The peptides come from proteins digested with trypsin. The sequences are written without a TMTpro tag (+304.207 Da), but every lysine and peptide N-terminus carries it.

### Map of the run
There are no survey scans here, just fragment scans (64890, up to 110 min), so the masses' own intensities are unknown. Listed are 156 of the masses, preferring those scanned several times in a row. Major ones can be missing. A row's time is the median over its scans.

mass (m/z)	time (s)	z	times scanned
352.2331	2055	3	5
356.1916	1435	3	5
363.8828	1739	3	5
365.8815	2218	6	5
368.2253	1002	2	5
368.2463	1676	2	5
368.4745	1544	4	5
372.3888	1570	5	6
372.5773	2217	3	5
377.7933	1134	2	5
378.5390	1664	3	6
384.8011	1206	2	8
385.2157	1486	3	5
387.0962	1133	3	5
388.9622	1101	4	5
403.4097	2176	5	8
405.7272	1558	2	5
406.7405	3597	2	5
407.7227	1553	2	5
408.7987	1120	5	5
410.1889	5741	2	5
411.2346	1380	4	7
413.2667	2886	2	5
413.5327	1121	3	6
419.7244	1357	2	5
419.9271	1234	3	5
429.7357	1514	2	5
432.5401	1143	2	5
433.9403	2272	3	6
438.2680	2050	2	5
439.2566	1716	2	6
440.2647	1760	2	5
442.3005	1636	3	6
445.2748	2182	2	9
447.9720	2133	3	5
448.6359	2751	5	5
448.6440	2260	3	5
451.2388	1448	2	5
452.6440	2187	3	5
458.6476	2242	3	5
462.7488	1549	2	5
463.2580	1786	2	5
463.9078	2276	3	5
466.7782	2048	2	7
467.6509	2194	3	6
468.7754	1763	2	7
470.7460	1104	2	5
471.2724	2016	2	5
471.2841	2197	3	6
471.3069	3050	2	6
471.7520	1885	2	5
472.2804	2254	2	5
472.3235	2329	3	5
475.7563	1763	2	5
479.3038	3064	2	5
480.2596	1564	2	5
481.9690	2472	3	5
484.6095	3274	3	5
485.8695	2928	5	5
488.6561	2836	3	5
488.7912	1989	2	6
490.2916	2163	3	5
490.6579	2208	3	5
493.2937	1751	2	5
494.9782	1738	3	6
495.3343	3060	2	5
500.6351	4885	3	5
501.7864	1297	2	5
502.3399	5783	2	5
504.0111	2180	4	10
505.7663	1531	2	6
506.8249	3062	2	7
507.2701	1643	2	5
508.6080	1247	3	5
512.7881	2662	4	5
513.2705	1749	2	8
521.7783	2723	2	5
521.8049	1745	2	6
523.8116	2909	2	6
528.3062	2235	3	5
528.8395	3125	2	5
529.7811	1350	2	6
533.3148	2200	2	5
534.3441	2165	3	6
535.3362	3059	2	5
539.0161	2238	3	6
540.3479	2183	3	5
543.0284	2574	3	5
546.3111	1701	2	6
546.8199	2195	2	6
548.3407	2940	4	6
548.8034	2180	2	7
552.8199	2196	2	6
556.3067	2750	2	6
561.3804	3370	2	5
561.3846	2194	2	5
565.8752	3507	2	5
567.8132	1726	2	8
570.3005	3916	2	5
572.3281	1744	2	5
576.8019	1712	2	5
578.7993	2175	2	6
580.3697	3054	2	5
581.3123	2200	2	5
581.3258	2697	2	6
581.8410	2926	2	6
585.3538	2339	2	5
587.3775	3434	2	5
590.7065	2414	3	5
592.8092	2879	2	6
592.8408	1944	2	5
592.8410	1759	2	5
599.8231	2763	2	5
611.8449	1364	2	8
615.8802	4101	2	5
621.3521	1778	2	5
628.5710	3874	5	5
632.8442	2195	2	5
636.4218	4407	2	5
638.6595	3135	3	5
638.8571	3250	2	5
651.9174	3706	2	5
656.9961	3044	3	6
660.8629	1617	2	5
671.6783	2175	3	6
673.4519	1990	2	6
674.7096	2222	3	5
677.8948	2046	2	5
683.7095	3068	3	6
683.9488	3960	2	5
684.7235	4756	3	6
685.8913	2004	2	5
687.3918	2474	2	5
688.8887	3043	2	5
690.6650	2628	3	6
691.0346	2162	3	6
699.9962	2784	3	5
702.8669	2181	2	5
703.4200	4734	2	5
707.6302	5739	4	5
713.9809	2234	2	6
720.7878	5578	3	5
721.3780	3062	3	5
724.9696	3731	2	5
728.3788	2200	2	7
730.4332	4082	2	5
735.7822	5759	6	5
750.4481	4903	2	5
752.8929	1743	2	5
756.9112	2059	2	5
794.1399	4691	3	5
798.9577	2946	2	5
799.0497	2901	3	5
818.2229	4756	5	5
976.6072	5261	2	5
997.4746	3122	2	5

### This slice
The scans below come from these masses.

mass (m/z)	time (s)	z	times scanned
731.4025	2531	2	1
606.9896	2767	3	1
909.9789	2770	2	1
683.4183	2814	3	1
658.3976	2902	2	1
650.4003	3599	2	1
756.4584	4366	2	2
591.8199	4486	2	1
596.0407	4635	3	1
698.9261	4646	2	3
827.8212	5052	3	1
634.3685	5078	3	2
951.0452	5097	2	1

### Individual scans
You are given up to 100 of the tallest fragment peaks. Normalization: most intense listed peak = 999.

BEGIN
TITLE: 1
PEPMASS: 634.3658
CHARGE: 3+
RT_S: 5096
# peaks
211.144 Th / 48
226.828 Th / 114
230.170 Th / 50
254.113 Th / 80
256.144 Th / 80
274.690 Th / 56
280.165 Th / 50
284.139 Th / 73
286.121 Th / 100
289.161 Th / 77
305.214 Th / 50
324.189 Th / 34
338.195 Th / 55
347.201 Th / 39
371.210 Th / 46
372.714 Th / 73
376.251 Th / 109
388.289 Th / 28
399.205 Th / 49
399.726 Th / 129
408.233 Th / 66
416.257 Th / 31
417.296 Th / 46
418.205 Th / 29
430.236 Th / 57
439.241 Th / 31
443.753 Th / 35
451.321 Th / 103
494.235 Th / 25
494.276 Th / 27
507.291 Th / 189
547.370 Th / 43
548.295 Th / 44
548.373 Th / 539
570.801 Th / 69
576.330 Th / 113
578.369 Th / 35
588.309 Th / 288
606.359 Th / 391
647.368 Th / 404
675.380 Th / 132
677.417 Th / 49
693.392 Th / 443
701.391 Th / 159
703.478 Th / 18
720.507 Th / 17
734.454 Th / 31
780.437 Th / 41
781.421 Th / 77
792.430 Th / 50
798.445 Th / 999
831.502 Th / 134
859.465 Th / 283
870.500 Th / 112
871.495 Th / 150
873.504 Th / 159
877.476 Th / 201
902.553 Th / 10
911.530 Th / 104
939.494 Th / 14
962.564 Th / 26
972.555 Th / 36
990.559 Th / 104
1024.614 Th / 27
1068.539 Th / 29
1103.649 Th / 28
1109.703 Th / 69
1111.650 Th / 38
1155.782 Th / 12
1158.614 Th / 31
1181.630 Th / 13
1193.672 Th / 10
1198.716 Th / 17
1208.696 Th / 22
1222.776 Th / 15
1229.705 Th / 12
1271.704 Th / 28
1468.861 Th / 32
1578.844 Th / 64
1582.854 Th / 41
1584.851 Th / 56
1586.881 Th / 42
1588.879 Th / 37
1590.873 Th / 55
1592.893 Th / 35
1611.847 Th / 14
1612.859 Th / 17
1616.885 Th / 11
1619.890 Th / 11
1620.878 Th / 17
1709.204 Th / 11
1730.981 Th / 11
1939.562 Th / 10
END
Peak assignments: internal LP at 211.144; y2 at 289.161; intact tag at 305.214; b1 at 376.251; y7^2+ at 399.726; y3 at 418.205; b2 at 507.291; a3 at 578.369; y5 at 588.309; b3 at 606.359; b4-18 at 675.380; b4 at 693.392; y6 at 701.391; y7-18 at 780.437; y7-17 at 781.421; y7 at 798.445; b6-18 at 859.465; b6 at 877.476; y8 at 911.530; a7 at 962.564; b7-18 at 972.555; b7 at 990.559; y9 at 1024.614; b8 at 1103.649; y10 at 1111.650; y11 at 1208.696
Interpretation: AMVSPSLLPLGIENR (0.99)

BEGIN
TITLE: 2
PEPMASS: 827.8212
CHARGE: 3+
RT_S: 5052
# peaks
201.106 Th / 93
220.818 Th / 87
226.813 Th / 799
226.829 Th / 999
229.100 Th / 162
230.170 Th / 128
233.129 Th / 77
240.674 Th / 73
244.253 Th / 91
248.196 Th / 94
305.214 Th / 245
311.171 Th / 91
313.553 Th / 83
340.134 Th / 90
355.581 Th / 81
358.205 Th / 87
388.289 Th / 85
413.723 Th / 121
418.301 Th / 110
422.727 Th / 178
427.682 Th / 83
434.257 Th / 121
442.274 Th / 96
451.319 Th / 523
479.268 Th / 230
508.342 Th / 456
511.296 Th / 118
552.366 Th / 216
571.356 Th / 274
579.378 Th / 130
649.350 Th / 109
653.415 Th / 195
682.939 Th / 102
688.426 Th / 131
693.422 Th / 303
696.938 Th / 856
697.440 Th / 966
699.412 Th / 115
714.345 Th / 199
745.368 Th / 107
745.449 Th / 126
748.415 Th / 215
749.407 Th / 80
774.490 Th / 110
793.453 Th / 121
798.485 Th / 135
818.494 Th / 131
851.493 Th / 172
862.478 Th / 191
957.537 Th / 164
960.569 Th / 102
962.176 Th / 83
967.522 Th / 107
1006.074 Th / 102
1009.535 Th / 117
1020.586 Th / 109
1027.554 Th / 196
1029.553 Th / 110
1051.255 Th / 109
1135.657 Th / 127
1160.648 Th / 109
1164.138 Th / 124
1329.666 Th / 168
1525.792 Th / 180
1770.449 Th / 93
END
Peak assignments: -
Interpretation: no reliable match

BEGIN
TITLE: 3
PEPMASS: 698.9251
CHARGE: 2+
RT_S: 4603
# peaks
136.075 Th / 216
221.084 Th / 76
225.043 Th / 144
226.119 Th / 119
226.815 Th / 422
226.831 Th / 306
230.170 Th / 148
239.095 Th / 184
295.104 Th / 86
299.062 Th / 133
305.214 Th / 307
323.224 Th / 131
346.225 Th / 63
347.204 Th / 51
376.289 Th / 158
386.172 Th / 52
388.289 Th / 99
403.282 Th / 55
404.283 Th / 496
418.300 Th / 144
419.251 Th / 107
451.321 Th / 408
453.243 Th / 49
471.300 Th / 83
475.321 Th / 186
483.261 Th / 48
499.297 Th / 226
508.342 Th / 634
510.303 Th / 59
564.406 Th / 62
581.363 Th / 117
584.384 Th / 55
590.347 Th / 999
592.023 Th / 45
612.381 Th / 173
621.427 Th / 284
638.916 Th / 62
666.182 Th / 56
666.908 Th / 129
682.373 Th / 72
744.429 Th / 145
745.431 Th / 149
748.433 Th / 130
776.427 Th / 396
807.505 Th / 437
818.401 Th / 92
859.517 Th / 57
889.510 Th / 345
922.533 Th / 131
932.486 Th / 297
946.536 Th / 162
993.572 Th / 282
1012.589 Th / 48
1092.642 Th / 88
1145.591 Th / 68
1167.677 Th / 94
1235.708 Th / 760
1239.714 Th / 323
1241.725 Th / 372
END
Peak assignments: intact tag at 305.214; a1 at 376.289; b1 at 404.283; y1 at 451.321; b2 at 475.321; y2 at 508.342; b3 at 590.347; y3 at 621.427; a4 at 748.433; b4 at 776.427; y4 at 807.505; b5 at 889.510; y5 at 922.533; b6 at 946.536; y6 at 993.572
Interpretation: VADWLGK (0.99)

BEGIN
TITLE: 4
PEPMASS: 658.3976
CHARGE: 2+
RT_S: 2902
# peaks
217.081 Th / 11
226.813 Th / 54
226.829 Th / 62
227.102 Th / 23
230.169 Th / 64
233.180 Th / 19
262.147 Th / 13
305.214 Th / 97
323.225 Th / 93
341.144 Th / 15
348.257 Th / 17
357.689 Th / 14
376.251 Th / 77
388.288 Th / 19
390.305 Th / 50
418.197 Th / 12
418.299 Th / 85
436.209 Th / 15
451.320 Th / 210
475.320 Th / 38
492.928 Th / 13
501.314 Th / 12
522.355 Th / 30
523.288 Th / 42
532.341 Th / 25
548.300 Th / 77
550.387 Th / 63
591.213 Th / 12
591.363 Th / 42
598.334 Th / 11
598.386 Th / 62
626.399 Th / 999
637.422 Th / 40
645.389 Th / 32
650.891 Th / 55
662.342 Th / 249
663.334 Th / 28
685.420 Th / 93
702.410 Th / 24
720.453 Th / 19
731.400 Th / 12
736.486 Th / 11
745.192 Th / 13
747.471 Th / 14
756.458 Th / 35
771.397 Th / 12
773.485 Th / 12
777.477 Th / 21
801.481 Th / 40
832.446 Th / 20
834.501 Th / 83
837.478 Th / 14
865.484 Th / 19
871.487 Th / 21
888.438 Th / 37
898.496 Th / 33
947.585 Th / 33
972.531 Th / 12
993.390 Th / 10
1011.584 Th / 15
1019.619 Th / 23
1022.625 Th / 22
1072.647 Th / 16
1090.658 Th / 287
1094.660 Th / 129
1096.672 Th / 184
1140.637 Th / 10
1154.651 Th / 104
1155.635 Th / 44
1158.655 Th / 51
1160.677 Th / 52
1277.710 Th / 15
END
Peak assignments: intact tag at 305.214; a1 at 390.305; b1 at 418.299; y1 at 451.320; b2 at 475.320; b3 at 532.341; y2 at 550.387; precursor-64^2+ at 626.399; y3 at 637.422; b5-64 at 702.410; y4-64 at 720.453; y5-64 at 777.477; b6-64 at 801.481; y6-64 at 834.501; a6 at 837.478; b6 at 865.484; y6 at 898.496
Interpretation: LGGM(ox)SVK (0.90)

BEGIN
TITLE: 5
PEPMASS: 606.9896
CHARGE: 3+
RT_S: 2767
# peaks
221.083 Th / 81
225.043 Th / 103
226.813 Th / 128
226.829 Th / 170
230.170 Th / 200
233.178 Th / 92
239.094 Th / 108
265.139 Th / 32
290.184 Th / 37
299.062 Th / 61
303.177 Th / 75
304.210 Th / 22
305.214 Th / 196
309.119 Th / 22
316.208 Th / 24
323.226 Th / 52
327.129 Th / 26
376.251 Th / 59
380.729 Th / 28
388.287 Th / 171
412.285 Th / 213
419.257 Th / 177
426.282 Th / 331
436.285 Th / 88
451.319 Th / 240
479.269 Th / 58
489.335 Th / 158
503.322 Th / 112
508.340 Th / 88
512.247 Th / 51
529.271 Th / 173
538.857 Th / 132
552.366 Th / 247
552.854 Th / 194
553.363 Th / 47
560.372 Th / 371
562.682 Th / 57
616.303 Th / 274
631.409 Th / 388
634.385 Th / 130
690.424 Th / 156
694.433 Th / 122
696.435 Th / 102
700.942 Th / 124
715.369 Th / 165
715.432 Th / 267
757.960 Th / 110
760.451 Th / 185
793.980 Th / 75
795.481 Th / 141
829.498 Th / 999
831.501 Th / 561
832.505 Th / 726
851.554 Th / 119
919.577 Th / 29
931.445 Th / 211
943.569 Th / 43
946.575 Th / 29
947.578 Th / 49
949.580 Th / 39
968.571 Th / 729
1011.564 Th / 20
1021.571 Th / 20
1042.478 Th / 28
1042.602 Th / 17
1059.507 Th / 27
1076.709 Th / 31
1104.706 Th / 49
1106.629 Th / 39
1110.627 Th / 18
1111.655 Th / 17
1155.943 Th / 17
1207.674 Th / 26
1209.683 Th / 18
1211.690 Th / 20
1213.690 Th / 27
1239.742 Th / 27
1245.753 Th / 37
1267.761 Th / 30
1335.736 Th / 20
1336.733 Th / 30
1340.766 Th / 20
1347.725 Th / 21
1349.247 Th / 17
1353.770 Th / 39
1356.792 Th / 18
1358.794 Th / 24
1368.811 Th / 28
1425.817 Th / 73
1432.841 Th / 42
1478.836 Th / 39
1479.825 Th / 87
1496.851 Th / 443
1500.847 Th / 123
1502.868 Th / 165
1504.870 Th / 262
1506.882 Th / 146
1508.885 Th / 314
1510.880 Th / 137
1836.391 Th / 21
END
Peak assignments: y4^2+ at 265.139; y2 at 303.177; intact tag at 305.214; b1 at 376.251; b2 at 489.335; y4-17 at 512.247; y4 at 529.271; b3 at 560.372; y5 at 616.303; b4 at 631.409; y6 at 715.369; b5 at 760.451; y8 at 931.445; y9-17 at 1042.478; y9 at 1059.507
Interpretation: ALAAEQSEVSPEQR (0.99)

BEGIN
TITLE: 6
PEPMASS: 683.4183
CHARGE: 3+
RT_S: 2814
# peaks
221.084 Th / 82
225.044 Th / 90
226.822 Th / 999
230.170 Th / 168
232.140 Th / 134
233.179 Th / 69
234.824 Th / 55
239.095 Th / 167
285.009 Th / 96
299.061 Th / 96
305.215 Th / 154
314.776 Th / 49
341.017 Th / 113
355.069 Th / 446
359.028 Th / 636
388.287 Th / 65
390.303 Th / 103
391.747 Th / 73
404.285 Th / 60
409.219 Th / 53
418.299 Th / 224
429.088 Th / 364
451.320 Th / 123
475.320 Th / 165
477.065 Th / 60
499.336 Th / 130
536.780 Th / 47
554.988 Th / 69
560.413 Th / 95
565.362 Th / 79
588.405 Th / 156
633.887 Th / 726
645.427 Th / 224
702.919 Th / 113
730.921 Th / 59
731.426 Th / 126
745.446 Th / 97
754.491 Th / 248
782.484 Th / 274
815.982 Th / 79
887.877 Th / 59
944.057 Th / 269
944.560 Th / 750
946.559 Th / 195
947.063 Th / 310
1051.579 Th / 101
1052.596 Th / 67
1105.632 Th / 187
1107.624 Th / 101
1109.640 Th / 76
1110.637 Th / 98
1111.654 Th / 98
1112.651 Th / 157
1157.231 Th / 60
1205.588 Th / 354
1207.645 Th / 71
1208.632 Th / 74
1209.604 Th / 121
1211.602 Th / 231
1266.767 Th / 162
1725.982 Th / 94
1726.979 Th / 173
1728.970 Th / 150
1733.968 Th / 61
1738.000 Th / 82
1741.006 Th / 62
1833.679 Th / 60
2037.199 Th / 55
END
Peak assignments: intact tag at 305.215; a1 at 390.303; b5^2+ at 391.747; b1 at 418.299; y1 at 451.320; b2 at 475.320; y3^2+ at 499.336; a3 at 560.413; y2 at 565.362; b3 at 588.405; y6^2+ at 633.887; b4 at 645.427; y8^2+ at 730.921; a5 at 754.491; b5 at 782.484; y10^2+ at 815.982; b8 at 1051.579; y6 at 1266.767
Interpretation: IGIGHPGDKNK (0.99)

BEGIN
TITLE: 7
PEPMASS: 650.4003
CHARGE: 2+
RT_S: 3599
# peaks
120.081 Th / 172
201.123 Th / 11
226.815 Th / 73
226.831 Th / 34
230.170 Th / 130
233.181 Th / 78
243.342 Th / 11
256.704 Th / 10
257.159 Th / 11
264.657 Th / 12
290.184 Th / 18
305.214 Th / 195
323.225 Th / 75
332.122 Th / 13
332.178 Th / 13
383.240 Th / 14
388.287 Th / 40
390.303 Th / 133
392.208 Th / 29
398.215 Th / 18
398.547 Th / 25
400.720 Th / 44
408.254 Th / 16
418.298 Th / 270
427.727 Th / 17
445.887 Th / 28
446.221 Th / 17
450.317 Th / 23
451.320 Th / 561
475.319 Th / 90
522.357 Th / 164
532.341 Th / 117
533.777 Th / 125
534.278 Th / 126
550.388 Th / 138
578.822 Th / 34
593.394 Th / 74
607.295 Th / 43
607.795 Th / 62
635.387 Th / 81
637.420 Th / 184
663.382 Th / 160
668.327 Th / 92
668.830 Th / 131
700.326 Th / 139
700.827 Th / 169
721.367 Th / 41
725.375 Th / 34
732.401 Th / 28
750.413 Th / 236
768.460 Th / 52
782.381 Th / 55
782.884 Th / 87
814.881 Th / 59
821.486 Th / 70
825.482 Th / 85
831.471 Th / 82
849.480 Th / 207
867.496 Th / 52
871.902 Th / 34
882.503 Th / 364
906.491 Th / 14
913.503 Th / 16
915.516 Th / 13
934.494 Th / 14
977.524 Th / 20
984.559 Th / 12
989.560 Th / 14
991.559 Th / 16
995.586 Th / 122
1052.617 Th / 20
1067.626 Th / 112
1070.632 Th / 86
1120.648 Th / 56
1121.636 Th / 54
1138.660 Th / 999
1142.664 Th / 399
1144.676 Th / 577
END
Compared with scan 4, the neutral mass is about 15.99 Da lighter. Shared peaks include scan 4's b1, b2, b3, y1, y2 and y3. Shifted by that mass: scan 4's b6 to 849.480, y6 to 882.503.
Peak assignments: intact tag at 305.214; a1 at 390.303; b1 at 418.298; y1 at 451.320; b2 at 475.319; b3 at 532.341; y2 at 550.388; a4 at 635.387; y3 at 637.420; b4 at 663.382; b5-18 at 732.401; b5 at 750.413; y4 at 768.460; a6 at 821.486; y5 at 825.482; b6-18 at 831.471; b6 at 849.480; y6 at 882.503
Interpretation: LGGMSVK (0.99)

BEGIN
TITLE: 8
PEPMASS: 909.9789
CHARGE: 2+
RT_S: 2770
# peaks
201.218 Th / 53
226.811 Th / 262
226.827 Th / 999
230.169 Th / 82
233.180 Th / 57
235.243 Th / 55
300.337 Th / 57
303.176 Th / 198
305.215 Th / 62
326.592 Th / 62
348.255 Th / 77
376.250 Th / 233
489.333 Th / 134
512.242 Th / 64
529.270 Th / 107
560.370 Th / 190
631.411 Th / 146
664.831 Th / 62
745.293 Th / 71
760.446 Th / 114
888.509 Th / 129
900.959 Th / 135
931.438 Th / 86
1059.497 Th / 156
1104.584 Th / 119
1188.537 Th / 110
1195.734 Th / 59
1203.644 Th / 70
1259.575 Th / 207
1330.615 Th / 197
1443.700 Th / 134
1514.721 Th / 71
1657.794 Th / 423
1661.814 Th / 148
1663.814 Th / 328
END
Same neutral mass as scan 5, in a different charge state and at about the same time. The peaks in common include that scan's b2, b3, b4, b5, y2, y4, y8 and y9.
Peak assignments: y2 at 303.176; intact tag at 305.215; a1 at 348.255; b1 at 376.250; b2 at 489.333; y4-17 at 512.242; y4 at 529.270; b3 at 560.370; b4 at 631.411; b5 at 760.446; b6 at 888.509; precursor-18^2+ at 900.959; y8 at 931.438; y9 at 1059.497; b8 at 1104.584; y10 at 1188.537; b9 at 1203.644; y11 at 1259.575; y12 at 1330.615; y13 at 1443.700
Interpretation: ALAAEQSEVSPEQR (0.99)

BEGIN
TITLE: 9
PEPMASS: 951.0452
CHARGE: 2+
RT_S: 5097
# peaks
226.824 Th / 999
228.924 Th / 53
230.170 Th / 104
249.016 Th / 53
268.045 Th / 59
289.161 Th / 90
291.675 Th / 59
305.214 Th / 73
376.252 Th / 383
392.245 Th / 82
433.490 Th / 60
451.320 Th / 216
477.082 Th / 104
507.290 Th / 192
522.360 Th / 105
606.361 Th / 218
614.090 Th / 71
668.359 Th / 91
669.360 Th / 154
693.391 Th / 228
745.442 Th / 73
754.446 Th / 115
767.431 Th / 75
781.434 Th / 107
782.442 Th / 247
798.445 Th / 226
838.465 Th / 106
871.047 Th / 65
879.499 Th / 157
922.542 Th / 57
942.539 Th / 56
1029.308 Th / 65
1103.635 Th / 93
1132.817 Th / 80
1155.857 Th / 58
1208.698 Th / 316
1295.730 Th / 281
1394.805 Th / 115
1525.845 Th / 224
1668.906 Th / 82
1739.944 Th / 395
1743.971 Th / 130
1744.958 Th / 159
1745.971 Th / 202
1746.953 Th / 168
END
The same neutral mass as scan 1, at another charge and at about the same time. Shared peaks include scan 1's b1, b2, b3, b4, b8, y2, y7 and y11.
Peak assignments: y2 at 289.161; intact tag at 305.214; b1 at 376.252; b2 at 507.290; b3 at 606.361; b4 at 693.391; y7 at 798.445; precursor-17^2+ at 942.539; b8 at 1103.635; y11 at 1208.698; y12 at 1295.730; y13 at 1394.805; y14 at 1525.845
Interpretation: AMVSPSLLPLGIENR (0.90)

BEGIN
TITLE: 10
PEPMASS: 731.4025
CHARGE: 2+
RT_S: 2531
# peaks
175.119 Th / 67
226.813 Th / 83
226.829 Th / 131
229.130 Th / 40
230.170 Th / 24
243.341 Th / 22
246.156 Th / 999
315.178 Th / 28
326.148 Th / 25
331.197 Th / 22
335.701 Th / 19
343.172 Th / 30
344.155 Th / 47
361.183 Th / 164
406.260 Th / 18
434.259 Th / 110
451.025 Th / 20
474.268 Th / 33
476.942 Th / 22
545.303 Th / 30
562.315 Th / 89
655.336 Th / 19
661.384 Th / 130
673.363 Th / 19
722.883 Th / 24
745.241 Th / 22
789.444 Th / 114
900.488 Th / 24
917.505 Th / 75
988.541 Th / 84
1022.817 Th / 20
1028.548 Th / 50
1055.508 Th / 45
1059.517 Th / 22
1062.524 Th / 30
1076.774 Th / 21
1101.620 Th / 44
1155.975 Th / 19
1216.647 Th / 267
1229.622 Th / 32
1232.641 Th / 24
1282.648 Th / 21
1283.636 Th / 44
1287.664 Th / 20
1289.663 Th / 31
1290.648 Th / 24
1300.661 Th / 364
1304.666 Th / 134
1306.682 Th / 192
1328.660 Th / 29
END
Peak assignments: y1 at 175.119; y2-17 at 229.130; y2 at 246.156; y3-18 at 343.172; y3-17 at 344.155; y3 at 361.183; a1 at 406.260; b1 at 434.259; y4 at 474.268; y5 at 545.303; b2 at 562.315; b3 at 661.384; y6 at 673.363; precursor-17^2+ at 722.883; b4 at 789.444; y8 at 900.488; b5 at 917.505; b6 at 988.541; y9 at 1028.548; b7 at 1101.620; b8 at 1216.647
Interpretation: EQVQQALN(deam)AR (0.99)

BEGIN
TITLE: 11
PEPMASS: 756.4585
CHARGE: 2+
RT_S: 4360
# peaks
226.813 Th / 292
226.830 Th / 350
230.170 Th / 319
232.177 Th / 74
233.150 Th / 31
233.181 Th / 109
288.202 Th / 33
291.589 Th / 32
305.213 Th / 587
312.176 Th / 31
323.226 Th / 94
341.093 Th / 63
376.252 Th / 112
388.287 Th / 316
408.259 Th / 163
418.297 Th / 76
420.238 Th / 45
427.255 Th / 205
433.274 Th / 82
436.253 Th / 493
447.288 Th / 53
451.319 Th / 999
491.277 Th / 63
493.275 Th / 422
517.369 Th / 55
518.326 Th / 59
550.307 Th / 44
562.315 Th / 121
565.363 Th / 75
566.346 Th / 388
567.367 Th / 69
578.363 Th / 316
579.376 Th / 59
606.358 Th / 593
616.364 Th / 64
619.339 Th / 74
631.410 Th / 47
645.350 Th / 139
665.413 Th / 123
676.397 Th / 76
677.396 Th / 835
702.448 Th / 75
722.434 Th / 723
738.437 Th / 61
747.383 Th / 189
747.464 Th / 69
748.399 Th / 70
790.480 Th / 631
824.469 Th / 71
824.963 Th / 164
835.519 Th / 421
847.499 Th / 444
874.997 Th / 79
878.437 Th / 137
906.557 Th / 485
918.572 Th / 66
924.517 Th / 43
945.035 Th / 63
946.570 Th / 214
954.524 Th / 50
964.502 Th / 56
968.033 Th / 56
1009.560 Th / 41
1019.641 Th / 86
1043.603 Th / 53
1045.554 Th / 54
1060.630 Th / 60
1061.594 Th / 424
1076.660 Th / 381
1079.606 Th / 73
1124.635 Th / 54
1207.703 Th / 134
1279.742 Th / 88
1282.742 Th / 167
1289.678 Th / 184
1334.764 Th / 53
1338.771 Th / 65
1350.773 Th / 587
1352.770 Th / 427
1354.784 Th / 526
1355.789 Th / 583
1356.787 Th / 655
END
Peak assignments: intact tag at 305.213; a1 at 408.259; b1 at 436.253; y1 at 451.319; b2 at 493.275; y2 at 566.346; a3 at 578.363; b3 at 606.358; y3 at 665.413; b4 at 677.396; y4 at 722.434; b5 at 790.480; y5 at 835.519; b6 at 847.499; y6 at 906.557; a7 at 918.572; b7 at 946.570; y7 at 1019.641; b8 at 1061.594; y8 at 1076.660
Interpretation: MGIALGVDK (0.99)

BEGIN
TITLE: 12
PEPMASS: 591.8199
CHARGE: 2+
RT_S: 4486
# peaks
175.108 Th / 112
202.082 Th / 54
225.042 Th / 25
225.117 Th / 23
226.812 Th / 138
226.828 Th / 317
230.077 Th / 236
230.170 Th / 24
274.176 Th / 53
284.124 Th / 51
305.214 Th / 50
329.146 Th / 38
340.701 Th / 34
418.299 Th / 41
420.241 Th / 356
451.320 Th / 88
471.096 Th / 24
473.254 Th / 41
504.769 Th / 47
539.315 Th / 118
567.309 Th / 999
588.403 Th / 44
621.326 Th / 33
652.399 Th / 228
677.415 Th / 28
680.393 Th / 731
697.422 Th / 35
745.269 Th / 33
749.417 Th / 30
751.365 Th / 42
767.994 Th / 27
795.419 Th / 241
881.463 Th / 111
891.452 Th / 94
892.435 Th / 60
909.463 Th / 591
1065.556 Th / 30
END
Peak assignments: y2 at 175.108; internal N(deam)N-28 at 202.082; internal N(deam)N at 230.077; y3 at 274.176; intact tag at 305.214; internal N(deam)NV at 329.146; b1 at 420.241; a2 at 539.315; b2 at 567.309; a3 at 652.399; b3 at 680.393; b4 at 795.419; a5 at 881.463; b5-18 at 891.452; b5-17 at 892.435; b5 at 909.463; b7 at 1065.556
Interpretation: DFIN(deam)NVGV (0.95)

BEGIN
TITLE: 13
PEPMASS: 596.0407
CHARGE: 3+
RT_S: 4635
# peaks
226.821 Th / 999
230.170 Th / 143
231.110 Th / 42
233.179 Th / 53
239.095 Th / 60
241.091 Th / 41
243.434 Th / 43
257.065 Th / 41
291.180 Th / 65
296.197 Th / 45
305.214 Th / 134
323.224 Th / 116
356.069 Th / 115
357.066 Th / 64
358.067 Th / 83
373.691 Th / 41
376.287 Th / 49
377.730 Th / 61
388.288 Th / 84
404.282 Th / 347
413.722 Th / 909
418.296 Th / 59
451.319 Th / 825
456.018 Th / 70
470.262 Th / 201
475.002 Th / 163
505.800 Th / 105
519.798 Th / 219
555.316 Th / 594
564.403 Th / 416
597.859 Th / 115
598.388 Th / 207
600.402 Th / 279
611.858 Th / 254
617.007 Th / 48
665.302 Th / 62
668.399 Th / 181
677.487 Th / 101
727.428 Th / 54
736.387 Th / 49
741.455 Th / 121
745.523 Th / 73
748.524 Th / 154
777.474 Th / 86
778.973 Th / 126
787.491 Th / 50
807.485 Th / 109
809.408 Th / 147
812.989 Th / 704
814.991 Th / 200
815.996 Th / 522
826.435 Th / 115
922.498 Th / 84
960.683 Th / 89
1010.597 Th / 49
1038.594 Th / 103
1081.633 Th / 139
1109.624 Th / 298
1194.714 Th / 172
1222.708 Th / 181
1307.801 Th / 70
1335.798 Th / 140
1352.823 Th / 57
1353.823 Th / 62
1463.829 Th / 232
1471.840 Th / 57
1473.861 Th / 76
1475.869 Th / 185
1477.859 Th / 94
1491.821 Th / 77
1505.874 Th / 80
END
Peak assignments: intact tag at 305.214; b4^2+ at 413.722; y1 at 451.319; b5^2+ at 470.262; b6^2+ at 519.798; b7^2+ at 555.316; y2 at 564.403; b8^2+ at 611.858; b9^2+ at 668.399; y3 at 677.487; y4 at 748.524; b4-17 at 809.408; b4 at 826.435; b5-17 at 922.498; y6 at 960.683; a6 at 1010.597; b6 at 1038.594; a7 at 1081.633; b7 at 1109.624; a8 at 1194.714; b8 at 1222.708; a9 at 1307.801; b9 at 1335.798
Interpretation: SRYDLVAILK (0.99)

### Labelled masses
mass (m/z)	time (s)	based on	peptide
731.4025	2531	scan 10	EQVQQALN(deam)AR
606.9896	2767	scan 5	ALAAEQSEVSPEQR
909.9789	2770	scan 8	ALAAEQSEVSPEQR
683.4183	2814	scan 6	IGIGHPGDKNK
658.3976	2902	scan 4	LGGM(ox)SVK
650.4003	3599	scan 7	LGGMSVK
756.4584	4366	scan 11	MGIALGVDK
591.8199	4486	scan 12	DFIN(deam)NVGV
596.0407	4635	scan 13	SRYDLVAILK
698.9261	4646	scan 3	VADWLGK
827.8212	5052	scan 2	not assigned
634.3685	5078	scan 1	AMVSPSLLPLGIENR
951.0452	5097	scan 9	AMVSPSLLPLGIENR